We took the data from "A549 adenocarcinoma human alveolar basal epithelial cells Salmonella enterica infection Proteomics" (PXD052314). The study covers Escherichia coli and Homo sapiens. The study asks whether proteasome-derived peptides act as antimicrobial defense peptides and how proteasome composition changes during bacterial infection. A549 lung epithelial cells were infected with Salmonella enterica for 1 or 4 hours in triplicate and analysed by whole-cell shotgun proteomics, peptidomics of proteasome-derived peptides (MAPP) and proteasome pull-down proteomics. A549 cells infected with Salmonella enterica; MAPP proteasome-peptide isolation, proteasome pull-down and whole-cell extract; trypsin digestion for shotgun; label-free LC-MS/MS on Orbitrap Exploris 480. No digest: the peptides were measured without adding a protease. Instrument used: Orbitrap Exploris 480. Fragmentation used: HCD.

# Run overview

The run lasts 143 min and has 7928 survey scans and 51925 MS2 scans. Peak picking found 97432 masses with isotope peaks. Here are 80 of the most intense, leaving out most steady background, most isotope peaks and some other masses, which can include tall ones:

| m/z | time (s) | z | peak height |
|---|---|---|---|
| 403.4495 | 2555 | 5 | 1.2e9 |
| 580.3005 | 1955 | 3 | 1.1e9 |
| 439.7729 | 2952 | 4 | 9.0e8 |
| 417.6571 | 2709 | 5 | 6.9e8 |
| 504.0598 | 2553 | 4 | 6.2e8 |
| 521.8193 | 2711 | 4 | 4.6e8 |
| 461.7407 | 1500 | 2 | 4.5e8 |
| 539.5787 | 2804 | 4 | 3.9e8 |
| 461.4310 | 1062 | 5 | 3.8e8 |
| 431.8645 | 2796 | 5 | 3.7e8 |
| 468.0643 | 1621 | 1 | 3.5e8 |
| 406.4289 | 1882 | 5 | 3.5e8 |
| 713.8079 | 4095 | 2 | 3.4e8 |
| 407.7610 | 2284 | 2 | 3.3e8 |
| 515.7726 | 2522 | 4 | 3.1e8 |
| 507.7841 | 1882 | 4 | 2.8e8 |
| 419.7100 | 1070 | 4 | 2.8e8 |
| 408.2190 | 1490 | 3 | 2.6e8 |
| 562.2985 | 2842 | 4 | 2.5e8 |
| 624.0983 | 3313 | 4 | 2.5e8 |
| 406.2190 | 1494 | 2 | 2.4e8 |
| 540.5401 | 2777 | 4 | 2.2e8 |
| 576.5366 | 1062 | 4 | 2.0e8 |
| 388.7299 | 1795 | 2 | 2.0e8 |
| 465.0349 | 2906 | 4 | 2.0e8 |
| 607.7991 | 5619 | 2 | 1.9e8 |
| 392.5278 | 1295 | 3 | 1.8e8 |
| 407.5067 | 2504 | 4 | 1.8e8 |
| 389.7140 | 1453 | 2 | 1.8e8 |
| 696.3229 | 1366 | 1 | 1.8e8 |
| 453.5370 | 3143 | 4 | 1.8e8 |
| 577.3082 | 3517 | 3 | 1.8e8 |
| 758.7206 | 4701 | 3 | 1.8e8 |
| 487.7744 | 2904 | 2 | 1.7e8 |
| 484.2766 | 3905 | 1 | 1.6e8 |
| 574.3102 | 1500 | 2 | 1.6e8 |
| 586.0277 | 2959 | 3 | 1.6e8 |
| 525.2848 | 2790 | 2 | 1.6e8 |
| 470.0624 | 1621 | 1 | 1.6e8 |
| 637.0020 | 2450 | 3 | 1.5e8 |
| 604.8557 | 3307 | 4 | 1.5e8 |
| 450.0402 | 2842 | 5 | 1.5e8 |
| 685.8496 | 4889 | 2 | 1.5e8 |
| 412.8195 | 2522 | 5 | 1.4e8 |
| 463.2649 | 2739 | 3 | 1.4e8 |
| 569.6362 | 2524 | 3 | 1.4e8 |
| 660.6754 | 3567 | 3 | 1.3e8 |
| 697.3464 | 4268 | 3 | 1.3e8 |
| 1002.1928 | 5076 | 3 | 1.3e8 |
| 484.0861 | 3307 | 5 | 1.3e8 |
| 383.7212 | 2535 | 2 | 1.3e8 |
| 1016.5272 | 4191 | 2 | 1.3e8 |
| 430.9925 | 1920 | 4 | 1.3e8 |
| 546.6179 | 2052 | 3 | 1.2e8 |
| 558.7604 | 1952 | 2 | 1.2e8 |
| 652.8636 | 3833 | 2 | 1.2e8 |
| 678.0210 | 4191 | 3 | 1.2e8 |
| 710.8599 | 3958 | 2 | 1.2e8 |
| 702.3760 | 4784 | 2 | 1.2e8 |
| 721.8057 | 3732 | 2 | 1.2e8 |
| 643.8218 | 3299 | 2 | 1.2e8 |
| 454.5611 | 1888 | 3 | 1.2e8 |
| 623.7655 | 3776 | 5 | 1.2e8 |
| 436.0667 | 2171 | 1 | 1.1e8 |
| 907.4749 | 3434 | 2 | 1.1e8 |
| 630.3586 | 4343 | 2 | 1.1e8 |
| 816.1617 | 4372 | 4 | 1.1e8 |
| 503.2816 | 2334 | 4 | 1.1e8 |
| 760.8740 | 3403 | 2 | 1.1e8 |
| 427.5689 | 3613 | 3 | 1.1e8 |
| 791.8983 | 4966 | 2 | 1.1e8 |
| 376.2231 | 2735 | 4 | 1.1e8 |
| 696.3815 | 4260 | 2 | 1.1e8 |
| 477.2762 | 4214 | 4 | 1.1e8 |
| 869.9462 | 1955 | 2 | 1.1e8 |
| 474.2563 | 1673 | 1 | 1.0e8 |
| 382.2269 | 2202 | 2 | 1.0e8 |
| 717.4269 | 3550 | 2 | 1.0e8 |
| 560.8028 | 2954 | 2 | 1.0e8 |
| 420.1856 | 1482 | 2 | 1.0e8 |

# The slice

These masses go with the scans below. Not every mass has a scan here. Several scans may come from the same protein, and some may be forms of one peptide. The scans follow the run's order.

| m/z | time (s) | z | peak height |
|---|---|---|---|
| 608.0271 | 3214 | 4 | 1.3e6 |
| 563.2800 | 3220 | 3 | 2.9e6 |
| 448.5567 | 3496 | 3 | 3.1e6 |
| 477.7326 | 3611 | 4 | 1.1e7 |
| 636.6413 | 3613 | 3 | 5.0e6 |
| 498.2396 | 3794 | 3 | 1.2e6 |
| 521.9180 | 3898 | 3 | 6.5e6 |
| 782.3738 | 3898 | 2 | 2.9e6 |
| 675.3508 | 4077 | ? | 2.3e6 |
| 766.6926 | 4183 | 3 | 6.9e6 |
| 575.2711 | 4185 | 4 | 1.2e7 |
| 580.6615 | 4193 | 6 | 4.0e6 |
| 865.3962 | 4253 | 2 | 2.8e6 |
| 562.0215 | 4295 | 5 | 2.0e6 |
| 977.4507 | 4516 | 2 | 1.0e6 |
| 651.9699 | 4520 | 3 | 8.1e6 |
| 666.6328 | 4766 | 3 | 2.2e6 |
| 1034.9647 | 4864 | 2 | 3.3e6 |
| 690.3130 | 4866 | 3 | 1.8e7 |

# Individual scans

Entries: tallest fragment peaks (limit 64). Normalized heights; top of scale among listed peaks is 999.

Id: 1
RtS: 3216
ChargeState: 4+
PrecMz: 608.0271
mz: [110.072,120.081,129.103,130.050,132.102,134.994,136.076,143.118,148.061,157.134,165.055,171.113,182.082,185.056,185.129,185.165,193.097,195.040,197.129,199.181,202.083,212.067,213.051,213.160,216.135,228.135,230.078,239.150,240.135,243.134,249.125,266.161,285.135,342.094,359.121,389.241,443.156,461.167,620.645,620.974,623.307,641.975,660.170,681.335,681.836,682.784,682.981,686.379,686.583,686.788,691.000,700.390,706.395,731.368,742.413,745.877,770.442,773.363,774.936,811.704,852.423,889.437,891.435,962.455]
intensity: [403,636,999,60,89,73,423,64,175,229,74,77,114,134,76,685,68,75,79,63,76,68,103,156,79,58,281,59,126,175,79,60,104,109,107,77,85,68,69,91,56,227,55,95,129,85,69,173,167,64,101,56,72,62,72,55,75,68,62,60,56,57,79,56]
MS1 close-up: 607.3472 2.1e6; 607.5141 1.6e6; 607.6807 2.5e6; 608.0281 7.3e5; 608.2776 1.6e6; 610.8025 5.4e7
Assigned peaks:
  110.072 imm. H
  120.081 imm. F
  130.050 y1-18
  136.076 imm. Y
  148.061 y1
  202.083 a2
  212.067 b2-18
  213.051 b2-17
  230.078 b2
  342.094 b3-17
  359.121 b3
  641.975 y17^3
  691.000 y18^3
  773.363 y7
  852.423 y15^2
  962.455 y17^2
Likeliest peptide: DNEFGYSNRVVDLM[Oxidation]AHMASKE (good, 85%)

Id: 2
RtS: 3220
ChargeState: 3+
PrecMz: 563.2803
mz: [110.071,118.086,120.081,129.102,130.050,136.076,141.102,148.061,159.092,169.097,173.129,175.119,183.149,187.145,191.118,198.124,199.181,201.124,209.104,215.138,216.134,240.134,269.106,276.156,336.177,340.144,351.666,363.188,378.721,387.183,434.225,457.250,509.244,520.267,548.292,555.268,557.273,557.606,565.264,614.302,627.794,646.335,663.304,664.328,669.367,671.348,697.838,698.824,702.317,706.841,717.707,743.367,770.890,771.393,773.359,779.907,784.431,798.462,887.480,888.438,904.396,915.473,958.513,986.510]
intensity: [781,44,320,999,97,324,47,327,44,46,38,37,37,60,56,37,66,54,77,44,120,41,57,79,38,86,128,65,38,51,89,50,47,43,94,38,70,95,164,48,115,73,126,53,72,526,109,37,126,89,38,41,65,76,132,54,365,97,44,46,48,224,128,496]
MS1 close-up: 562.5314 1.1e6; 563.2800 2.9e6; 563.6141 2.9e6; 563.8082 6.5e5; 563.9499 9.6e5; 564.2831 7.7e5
Assigned peaks:
  110.071 imm. H
  130.050 y1-18
  148.061 y1
  198.124 int SK-18
  209.104 y4-17^2
  216.134 int SK
  269.106 int HM
  276.156 y2
  336.177 b6^2
  340.144 int MAH
  351.666 y6^2
  363.188 y3
  387.183 y7^2
  434.225 y4
  457.250 b4
  509.244 y9^2
  557.273 prec-18^3
  557.606 prec-17^3
  565.264 y5
  671.348 b6
  697.838 b13-18^2
  702.317 y6
  706.841 b13^2
  770.890 b14^2
  771.393 b14^2+i
  773.359 y7
  784.431 b7
  887.480 a8
  904.396 y8
  915.473 b8
  958.513 a9
  986.510 b9
Likeliest peptide: SNRVVDLMAHMASKE (firm, 99%)

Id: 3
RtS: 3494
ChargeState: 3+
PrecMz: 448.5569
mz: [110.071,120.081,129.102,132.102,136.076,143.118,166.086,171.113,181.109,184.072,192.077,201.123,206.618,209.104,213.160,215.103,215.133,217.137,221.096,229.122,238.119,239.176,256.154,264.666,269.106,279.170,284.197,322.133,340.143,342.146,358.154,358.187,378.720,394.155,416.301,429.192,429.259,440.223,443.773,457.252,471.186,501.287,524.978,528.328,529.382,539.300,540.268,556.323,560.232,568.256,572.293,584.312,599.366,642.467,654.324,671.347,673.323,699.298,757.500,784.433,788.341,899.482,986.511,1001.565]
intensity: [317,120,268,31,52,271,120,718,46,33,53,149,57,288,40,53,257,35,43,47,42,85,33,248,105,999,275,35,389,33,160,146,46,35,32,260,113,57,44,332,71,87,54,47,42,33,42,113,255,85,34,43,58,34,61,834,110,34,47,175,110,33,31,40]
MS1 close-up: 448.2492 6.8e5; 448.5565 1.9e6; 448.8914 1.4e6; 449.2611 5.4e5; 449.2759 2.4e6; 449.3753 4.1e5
Relative to scan 2, the neutral mass is about 344.17 Da lighter. The peaks in common include scan 2's b4, b6, b7 and b9. Moved by the same mass, divided by the ion's charge: scan 2's y5 to 221.096 (y2 here), y6 to 358.154 (y3 here), y7 to 429.192 (y4 here), y7^2 to 215.103 (y4^2 here), y8 to 560.232 (y5 here).
Assigned peaks:
  110.071 imm. H
  184.072 b2-18
  215.103 y4^2
  221.096 y2
  340.143 y3-18
  358.154 y3
  358.187 b3
  429.192 y4
  429.259 a4
  440.223 b4-17
  457.252 b4
  471.186 int MAHM
  528.328 a5
  539.300 b5-17
  556.323 b5
  560.232 y5
  654.324 b6-17
  671.347 b6
  673.323 y6
  784.433 b7
  788.341 y7
  986.511 b9
Likeliest peptide: SNRVVDLMAHMA (firm, 99%)

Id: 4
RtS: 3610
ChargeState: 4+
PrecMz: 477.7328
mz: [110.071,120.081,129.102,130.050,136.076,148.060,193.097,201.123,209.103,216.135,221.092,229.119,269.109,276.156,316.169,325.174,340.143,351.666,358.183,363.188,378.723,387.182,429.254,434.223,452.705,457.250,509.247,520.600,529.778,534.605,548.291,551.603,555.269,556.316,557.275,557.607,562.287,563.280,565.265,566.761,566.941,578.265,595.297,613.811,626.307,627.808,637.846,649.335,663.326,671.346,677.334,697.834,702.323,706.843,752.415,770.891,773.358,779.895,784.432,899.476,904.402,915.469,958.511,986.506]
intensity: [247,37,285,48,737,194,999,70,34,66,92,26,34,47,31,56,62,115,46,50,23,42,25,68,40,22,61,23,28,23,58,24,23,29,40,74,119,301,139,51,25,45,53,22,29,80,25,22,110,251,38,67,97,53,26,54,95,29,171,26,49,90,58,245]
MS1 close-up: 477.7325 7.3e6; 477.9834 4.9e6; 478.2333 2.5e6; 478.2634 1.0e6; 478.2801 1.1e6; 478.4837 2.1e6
Against scan 2, this peptide measures about 220.08 Da heavier. The peaks in common include scan 2's y4, y5, y6, y6^2, y7, y7^2, y8 and y9^2. Moved by the same mass: that scan's b4 to 677.334 (b6 here).
Assigned peaks:
  110.071 imm. H
  130.050 y1-18
  136.076 imm. Y
  148.060 y1
  193.097 a2
  201.123 int DL-28
  209.103 y4-17^2
  216.135 int SK
  221.092 b2
  229.119 int DL
  269.109 int HM
  276.156 y2
  316.169 int LMA
  340.143 int MAH
  351.666 y6^2
  358.183 int SNR
  363.188 y3
  387.182 y7^2
  434.223 y4
  452.705 y8^2
  457.250 int SNRV
  509.247 y9^2
  563.280 y15^3
  565.265 y5
  566.761 y10^2
  578.265 b5
  663.326 b12-18^2
  677.334 b6
  702.323 y6
  773.358 y7
  904.402 y8
  986.506 b9-18
Likeliest peptide: GYSNRVVDLMAHMASKE (firm, 99%)

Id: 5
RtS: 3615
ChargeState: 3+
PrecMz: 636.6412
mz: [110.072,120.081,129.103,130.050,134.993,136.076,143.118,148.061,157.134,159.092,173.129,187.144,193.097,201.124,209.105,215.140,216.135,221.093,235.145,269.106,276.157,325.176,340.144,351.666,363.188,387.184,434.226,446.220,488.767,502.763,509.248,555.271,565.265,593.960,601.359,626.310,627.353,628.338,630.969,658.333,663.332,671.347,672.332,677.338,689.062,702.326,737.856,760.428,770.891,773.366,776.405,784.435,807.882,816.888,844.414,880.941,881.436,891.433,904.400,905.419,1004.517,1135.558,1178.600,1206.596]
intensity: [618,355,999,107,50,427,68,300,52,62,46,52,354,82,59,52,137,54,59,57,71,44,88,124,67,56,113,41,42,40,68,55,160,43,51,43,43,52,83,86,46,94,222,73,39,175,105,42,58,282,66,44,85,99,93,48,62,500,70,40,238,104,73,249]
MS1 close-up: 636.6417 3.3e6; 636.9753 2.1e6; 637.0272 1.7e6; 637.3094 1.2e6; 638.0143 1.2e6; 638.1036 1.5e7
The same neutral mass as scan 4, in a different charge state and at about the same time. The peaks in common include that scan's y4, y5, y6, y6^2, y7, y7^2, y8 and y9^2.
Assigned peaks:
  110.072 imm. H
  130.050 y1-18
  136.076 imm. Y
  148.061 y1
  193.097 a2
  209.105 y4-17^2
  216.135 int SK
  221.093 b2
  269.106 int HM
  276.157 y2
  340.144 int MAH
  351.666 y6^2
  363.188 y3
  387.184 y7^2
  434.226 y4
  446.220 b8^2
  502.763 b9^2
  509.248 y9^2
  565.265 y5
  630.969 prec-17^3
  663.332 b12-18^2
  672.332 b12^2
  677.338 b6
  702.326 y6
  737.856 b13^2
  773.366 y7
  776.405 b7
  807.882 b15-18^2
  816.888 b15^2
  844.414 y15^2
  880.941 b16^2
  881.436 b16^2+i
  891.433 b8
  904.400 y8
  1004.517 b9
  1135.558 b10
  1178.600 a11
  1206.596 b11
Likeliest peptide: GYSNRVVDLMAHMASKE (firm, 99%)

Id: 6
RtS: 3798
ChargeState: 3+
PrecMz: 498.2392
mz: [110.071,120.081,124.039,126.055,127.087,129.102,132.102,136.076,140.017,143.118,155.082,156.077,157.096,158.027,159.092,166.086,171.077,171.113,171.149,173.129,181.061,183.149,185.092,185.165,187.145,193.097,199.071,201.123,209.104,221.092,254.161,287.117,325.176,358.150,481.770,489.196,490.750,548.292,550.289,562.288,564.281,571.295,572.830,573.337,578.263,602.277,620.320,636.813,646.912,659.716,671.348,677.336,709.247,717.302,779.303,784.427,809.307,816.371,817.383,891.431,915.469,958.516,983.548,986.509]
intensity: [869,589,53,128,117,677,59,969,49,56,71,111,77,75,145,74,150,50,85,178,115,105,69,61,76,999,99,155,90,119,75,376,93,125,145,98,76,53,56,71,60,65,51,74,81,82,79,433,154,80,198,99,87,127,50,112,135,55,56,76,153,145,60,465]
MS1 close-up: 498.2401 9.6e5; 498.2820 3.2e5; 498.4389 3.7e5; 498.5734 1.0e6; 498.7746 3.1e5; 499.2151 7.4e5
Against scan 5, the neutral mass is about 415.21 Da lighter. The peaks in common include that scan's b2, b6 and b8. Moved by the same mass, divided by the ion's charge: scan 5's y6 to 287.117 (y2 here), y7 to 358.150 (y3 here), y8 to 489.196 (y4 here), y15^2 to 636.813 (y11^2 here).
Assigned peaks:
  110.071 imm. H
  136.076 imm. Y
  193.097 a2
  209.104 int AH
  221.092 b2
  287.117 y2
  358.150 y3
  489.196 y4
  578.263 b5
  602.277 y5
  636.813 y11^2
  677.336 b6
  717.302 y6
  816.371 y7
  891.431 b8
  986.509 b9-18
Likeliest peptide: GYSNRVVDLMAHM (firm, 99%)

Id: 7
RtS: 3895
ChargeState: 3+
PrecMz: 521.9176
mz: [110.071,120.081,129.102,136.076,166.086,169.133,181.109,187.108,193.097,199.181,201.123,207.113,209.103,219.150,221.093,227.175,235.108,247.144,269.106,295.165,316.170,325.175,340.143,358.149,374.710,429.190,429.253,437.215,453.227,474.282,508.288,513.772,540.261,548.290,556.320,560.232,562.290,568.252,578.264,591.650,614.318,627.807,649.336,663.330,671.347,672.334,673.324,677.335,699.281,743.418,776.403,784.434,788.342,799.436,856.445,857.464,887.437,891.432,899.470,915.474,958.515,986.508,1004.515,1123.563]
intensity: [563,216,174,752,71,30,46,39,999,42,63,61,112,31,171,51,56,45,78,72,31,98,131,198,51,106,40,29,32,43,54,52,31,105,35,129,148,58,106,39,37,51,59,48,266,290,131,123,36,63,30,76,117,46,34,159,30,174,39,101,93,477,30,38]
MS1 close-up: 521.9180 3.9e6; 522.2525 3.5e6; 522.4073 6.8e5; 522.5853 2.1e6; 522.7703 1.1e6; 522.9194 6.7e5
Against scan 6, this peptide measures about 71.04 Da heavier. Shared peaks include that scan's b2, b5, b6 and b8. Moved by the same mass: that scan's y2 to 358.149 (y3 here), y3 to 429.190 (y4 here), y4 to 560.232 (y5 here), y5 to 673.324 (y6 here), y6 to 788.342 (y7 here).
Assigned peaks:
  110.071 imm. H
  136.076 imm. Y
  181.109 int AH-28
  193.097 a2
  209.103 int AH
  221.093 b2
  269.106 int HM
  316.170 int LMA
  340.143 y3-18
  358.149 y3
  429.190 y4
  437.215 b8-18^2
  453.227 int LMAH
  560.232 y5
  578.264 b5
  649.336 a6
  663.330 b12-18^2
  672.334 b12^2
  673.324 y6
  677.335 b6
  776.403 b7
  788.342 y7
  891.432 b8
  986.508 b9-18
  1004.515 b9
Likeliest peptide: GYSNRVVDLMAHMA (firm, 99%)

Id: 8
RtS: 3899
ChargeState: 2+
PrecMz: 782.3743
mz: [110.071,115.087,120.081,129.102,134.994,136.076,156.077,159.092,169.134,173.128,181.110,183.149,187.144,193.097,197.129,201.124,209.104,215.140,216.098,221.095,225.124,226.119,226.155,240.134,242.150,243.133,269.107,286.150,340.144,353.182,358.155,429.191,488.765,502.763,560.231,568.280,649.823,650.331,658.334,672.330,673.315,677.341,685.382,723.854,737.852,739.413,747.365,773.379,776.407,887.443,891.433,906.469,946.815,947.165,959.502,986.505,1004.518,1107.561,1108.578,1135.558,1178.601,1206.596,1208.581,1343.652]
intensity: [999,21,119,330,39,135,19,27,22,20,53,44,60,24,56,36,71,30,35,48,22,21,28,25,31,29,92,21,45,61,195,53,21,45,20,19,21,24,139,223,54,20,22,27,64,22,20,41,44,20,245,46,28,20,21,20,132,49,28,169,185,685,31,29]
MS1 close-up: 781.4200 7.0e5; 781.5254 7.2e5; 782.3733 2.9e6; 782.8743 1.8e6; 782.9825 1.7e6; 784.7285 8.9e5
The same neutral mass as scan 7, at another charge and at about the same time. Shared peaks include scan 7's b7, b8, b9, b12^2, y3, y4, y5 and y6.
Assigned peaks:
  110.071 imm. H
  136.076 imm. Y
  181.110 int AH-28
  193.097 a2
  209.104 int AH
  221.095 b2
  269.107 int HM
  340.144 y3-18
  358.155 y3
  429.191 y4
  502.763 b9^2
  560.231 y5
  568.280 b10^2
  672.330 b12^2
  673.315 y6
  677.341 b6
  737.852 b13^2
  776.407 b7
  891.433 b8
  986.505 b9-18
  1004.518 b9
  1107.561 a10
  1135.558 b10
  1178.601 a11
  1206.596 b11
  1343.652 b12
Likeliest peptide: GYSNRVVDLMAHMA (firm, 99%)

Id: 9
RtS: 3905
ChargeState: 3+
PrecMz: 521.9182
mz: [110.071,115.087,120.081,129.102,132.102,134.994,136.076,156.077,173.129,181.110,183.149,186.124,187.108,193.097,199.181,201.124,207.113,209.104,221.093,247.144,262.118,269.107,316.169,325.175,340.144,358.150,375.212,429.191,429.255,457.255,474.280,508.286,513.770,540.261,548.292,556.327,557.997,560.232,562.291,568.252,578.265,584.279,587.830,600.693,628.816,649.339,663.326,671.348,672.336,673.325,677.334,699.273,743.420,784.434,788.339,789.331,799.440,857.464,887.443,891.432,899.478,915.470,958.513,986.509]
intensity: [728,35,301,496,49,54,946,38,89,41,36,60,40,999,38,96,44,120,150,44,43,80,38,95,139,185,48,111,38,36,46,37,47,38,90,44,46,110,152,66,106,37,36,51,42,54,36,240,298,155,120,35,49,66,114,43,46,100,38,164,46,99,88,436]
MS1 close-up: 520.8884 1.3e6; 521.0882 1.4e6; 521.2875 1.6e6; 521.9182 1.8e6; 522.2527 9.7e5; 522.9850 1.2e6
Same neutral mass as scan 8, at another charge and at about the same time. Shared peaks include scan 8's b2, b6, b8, b12^2, y3, y4, y5 and y6.
Assigned peaks:
  110.071 imm. H
  136.076 imm. Y
  181.110 int AH-28
  193.097 a2
  209.104 int AH
  221.093 b2
  269.107 int HM
  316.169 int LMA
  340.144 y3-18
  358.150 y3
  429.191 y4
  457.255 int SNRV
  560.232 y5
  578.265 b5
  628.816 y11^2
  649.339 a6
  663.326 b12-18^2
  672.336 b12^2
  673.325 y6
  677.334 b6
  788.339 y7
  891.432 b8
  986.509 b9-18
Likeliest peptide: GYSNRVVDLMAHMA (firm, 99%)

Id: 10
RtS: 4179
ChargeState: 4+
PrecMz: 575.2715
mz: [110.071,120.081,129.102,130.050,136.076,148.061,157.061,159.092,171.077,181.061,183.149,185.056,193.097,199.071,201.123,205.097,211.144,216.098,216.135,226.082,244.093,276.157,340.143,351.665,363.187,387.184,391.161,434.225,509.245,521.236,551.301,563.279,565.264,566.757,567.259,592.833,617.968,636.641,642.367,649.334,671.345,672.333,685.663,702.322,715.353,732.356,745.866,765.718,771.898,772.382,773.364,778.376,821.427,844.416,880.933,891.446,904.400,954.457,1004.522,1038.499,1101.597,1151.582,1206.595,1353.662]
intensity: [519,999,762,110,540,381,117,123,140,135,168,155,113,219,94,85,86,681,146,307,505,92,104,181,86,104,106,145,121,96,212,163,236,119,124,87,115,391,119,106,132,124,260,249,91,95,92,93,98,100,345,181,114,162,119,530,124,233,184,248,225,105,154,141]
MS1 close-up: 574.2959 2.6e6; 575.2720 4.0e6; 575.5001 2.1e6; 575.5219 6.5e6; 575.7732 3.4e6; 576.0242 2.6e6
Against scan 4, this peptide measures about 390.15 Da heavier. The peaks in common include that scan's y6, y6^2, y7, y7^2, y8, y9^2, y10^2 and y15^3.
Assigned peaks:
  110.071 imm. H
  120.081 imm. F
  130.050 y1-18
  136.076 imm. Y
  148.061 y1
  205.097 int FG
  216.098 a2
  216.135 int SK
  226.082 b2-18
  244.093 b2
  276.157 y2
  340.143 int MAH
  351.665 y6^2
  363.187 y3
  387.184 y7^2
  391.161 b3
  434.225 y4
  509.245 y9^2
  563.279 y15^3
  565.264 y5
  566.757 y10^2
  567.259 y10^2+i
  636.641 y17^3
  685.663 y18^3
  702.322 y6
  773.364 y7
  844.416 y15^2
  904.400 y8
  954.457 y17^2
Likeliest peptide: NEFGYSNRVVDLMAHMASKE (firm, 99%)
Another precursor seems to contribute: MNEDPAKRPKFDMIVPILEKMQDK (5+), giving y4 521.236, y5 649.334, y6 778.376, y9 1101.597

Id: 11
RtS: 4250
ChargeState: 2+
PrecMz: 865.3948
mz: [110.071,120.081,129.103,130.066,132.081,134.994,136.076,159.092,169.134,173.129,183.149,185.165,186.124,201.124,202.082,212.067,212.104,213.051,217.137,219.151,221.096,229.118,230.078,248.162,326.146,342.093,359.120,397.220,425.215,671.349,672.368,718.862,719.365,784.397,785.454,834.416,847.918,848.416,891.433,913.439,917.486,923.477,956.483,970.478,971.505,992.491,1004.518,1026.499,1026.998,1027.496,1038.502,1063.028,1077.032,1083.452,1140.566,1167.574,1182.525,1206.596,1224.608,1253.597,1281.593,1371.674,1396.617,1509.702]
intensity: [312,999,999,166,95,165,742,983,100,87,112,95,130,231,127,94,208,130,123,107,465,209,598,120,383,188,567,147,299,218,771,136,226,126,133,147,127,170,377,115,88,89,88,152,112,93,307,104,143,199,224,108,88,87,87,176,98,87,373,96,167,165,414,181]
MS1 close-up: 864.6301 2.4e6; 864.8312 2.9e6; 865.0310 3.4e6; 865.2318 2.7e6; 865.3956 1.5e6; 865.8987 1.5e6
Assigned peaks:
  120.081 imm. F
  136.076 imm. Y
  202.082 a2
  212.067 b2-18
  213.051 b2-17
  221.096 y2
  230.078 b2
  342.093 b3-17
  359.120 b3
  917.486 y8
  1004.518 y9
  1083.452 b9
  1182.525 b10
  1206.596 y11-18
  1224.608 y11
  1253.597 a11
  1281.593 b11
  1371.674 y12
  1396.617 b12
  1509.702 b13
Likeliest peptide: DNEFGYSNRVVDLMA (firm, 99%)

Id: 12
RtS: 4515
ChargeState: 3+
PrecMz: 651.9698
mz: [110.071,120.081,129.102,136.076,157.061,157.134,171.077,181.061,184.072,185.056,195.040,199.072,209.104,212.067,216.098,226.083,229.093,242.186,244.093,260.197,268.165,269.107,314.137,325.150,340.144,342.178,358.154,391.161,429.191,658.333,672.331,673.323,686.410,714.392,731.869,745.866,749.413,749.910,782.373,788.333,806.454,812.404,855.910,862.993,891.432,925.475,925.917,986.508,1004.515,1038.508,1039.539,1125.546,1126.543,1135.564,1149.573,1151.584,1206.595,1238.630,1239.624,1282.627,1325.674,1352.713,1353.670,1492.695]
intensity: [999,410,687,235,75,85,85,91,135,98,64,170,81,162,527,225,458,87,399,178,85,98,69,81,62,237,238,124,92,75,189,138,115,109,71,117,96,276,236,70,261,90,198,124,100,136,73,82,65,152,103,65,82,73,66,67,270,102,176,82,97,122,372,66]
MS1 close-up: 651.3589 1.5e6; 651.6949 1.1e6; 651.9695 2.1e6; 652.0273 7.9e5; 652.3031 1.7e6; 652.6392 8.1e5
Against scan 10, the neutral mass is about 344.17 Da lighter. The peaks in common include scan 10's b2 and b3. Moved by the same mass, divided by the ion's charge: that scan's y6 to 358.154 (y3 here), y7 to 429.191 (y4 here), y15^2 to 672.331 (y12^2 here), y17^2 to 782.373 (y14^2 here).
Assigned peaks:
  110.071 imm. H
  120.081 imm. F
  136.076 imm. Y
  216.098 a2
  226.083 b2-18
  244.093 b2
  340.144 y3-18
  358.154 y3
  391.161 b3
  429.191 y4
  672.331 y12^2
  782.373 y14^2
  855.910 y15^2
  1125.546 y10-17
  1126.543 y10-17+i
Likeliest peptide: NEFGYSNRVVDLMAHMA (good, 90%)

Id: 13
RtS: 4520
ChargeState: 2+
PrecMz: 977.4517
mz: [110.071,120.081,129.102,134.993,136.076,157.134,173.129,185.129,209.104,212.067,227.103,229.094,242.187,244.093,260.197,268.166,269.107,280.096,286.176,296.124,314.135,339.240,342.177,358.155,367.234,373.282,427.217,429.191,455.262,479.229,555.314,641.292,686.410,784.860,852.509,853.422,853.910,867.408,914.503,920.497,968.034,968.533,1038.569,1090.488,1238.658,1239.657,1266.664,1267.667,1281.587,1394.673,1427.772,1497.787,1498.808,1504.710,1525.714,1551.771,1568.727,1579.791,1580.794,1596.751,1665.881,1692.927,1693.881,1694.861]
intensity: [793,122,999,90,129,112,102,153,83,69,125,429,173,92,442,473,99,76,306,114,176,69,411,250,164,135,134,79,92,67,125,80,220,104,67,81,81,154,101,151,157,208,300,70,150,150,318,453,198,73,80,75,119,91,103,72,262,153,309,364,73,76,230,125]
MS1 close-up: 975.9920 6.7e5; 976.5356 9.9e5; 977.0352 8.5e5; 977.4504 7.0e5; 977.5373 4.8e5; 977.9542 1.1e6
Same neutral mass as scan 12, in a different charge state and at about the same time. Shared peaks include that scan's b2, y3 and y4.
Assigned peaks:
  110.071 imm. H
  120.081 imm. F
  136.076 imm. Y
  244.093 b2
  358.155 y3
  429.191 y4
  641.292 b11^2
  867.408 b15^2
  1281.587 b11
  1394.673 b12
  1525.714 b13
  1596.751 b14
Likeliest peptide: NEFGYSNRVVDLMAHMA (good, 90%)
Another precursor seems to contribute: NNLLAGLRGEPMPSELKL (2+), giving b2 229.094, y2 260.197, b3 342.177, y3 373.282, b4 455.262, y6 686.410, b8 852.509, y8 914.503, b10 1038.569, b12 1266.664, b15 1579.791

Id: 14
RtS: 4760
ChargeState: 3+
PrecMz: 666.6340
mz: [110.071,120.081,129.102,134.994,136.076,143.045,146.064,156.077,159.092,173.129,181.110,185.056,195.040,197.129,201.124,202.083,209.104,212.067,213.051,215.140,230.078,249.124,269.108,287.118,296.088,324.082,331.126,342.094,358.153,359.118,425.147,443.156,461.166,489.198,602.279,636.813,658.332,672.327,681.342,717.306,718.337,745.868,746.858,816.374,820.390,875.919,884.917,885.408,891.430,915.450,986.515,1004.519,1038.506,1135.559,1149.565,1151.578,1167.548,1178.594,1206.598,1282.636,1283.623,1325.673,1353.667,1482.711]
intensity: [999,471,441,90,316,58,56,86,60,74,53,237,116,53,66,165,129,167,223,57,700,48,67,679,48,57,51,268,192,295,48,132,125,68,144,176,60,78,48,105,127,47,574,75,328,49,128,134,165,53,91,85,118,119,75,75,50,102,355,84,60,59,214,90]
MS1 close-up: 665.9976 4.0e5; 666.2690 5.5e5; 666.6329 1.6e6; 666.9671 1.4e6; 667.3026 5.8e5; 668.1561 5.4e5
Compared with scan 11, this peptide measures about 268.11 Da heavier. Recurring here: scan 11's b2 and b3. Moved by the same mass: that scan's y2 to 489.198 (y4 here).
Assigned peaks:
  110.071 imm. H
  120.081 imm. F
  136.076 imm. Y
  181.110 int AH-28
  202.083 a2
  209.104 int AH
  212.067 b2-18
  213.051 b2-17
  230.078 b2
  269.108 y2-18
  287.118 y2
  331.126 a3
  342.094 b3-17
  358.153 y3
  359.118 b3
  489.198 y4
  602.279 y5
  636.813 y11^2
  717.306 y6
  718.337 y12^2
  746.858 y13^2
  816.374 y7
  820.390 y14^2
  875.919 y15-18^2
  884.917 y15^2
  915.450 y8
Likeliest peptide: DNEFGYSNRVVDLMAHM (firm, 99%)

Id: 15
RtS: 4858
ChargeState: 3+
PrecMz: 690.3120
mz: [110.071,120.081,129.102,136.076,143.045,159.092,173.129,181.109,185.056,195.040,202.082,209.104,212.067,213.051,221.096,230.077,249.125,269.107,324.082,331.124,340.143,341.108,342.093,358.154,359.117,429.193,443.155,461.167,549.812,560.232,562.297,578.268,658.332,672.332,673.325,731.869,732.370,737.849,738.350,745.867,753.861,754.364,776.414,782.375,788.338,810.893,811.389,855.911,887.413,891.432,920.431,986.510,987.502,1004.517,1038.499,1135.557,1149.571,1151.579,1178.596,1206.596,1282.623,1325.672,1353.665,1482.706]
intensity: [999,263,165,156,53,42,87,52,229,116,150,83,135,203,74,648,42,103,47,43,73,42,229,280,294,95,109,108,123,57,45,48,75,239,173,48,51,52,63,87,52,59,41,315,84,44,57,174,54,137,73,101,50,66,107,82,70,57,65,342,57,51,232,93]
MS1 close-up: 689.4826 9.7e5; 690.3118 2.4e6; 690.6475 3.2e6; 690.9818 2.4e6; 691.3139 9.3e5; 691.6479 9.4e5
Against scan 14, this peptide measures about 71.03 Da heavier. Recurring here: that scan's b2 and b3. Shifted by that mass: that scan's y2 to 358.154 (y3 here), y3 to 429.193 (y4 here), y4 to 560.232 (y5 here), y5 to 673.325 (y6 here), y6 to 788.338 (y7 here).
Assigned peaks:
  110.071 imm. H
  120.081 imm. F
  136.076 imm. Y
  181.109 int AH-28
  202.082 a2
  209.104 int AH
  212.067 b2-18
  213.051 b2-17
  221.096 y2
  230.077 b2
  269.107 int HM
  331.124 a3
  340.143 y3-18
  341.108 b3-18
  342.093 b3-17
  358.154 y3
  359.117 b3
  429.193 y4
  560.232 y5
  672.332 y12^2
  673.325 y6
  753.861 y13^2
  754.364 y13^2+i
  782.375 y14^2
  788.338 y7
  855.911 y15^2
  887.413 y8
  920.431 y16^2
Likeliest peptide: DNEFGYSNRVVDLMAHMA (firm, 99%)

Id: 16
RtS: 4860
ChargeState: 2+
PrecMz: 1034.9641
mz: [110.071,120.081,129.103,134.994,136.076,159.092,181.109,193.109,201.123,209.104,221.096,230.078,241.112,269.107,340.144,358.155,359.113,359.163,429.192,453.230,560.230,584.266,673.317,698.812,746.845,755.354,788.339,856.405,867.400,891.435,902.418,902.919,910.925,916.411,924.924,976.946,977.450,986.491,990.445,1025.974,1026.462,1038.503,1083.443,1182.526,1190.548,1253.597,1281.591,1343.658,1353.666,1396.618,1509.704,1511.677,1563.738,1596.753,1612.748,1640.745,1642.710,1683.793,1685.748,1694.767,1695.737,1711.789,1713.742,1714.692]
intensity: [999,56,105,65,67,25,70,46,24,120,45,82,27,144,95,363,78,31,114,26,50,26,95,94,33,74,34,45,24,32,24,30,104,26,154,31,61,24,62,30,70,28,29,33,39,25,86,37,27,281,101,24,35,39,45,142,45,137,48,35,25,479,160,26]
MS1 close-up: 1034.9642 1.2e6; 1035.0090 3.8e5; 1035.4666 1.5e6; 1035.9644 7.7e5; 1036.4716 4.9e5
The same neutral mass as scan 15, in a different charge state and at about the same time. The peaks in common include that scan's b2, y2, y3, y4, y5, y6 and y7.
Assigned peaks:
  110.071 imm. H
  120.081 imm. F
  136.076 imm. Y
  181.109 int AH-28
  209.104 int AH
  221.096 y2
  230.078 b2
  241.112 int HM-28
  269.107 int HM
  340.144 y3-18
  358.155 y3
  429.192 y4
  453.230 int LMAH
  560.230 y5
  673.317 y6
  698.812 b12^2
  746.845 b13-17^2
  755.354 b13^2
  788.339 y7
  916.411 b16-17^2
  924.924 b16^2
  977.450 y17^2
  986.491 y9
  990.445 b17^2
  1026.462 prec-17^2
  1083.443 b9
  1182.526 b10
  1253.597 a11
  1281.591 b11
  1343.658 y12
  1396.618 b12
  1509.704 b13
  1563.738 y14
  1612.748 a14
  1640.745 b14
  1683.793 a15
  1694.767 b15-17
  1711.789 b15
Likeliest peptide: DNEFGYSNRVVDLMAHMA (firm, 99%)

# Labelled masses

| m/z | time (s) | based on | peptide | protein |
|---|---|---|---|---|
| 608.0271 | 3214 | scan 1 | DNEFGYSNRVVDLM[Oxidation]AHMASKE | GAPDH |
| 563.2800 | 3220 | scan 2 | SNRVVDLMAHMASKE | GAPDH |
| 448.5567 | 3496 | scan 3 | SNRVVDLMAHMA | GAPDH |
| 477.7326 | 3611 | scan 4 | GYSNRVVDLMAHMASKE | GAPDH |
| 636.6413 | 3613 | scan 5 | GYSNRVVDLMAHMASKE | GAPDH |
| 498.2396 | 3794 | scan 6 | GYSNRVVDLMAHM | GAPDH |
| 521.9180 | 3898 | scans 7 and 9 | GYSNRVVDLMAHMA | GAPDH |
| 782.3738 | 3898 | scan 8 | GYSNRVVDLMAHMA | GAPDH |
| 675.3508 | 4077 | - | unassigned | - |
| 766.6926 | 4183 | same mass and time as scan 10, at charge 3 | NEFGYSNRVVDLMAHMASKE | GAPDH |
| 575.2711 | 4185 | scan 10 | NEFGYSNRVVDLMAHMASKE | GAPDH |
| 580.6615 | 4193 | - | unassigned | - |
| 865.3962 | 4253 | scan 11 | DNEFGYSNRVVDLMA | GAPDH |
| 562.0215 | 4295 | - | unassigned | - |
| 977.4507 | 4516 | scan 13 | NEFGYSNRVVDLMAHMA | GAPDH |
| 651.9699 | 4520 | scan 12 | NEFGYSNRVVDLMAHMA | GAPDH |
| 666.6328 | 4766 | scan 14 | DNEFGYSNRVVDLMAHM | GAPDH |
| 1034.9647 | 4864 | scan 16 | DNEFGYSNRVVDLMAHMA | GAPDH |
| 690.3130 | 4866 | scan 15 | DNEFGYSNRVVDLMAHMA | GAPDH |

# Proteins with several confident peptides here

- Scans 1, 2, 3, 4, 5, 6, 7, 8, 9, 10, 11, 12, 13, 14, 15 and 16: 11 peptides of Glyceraldehyde-3-phosphate dehydrogenase (GAPDH, P04406). These scans cover residues 315-335 of its 335 residues.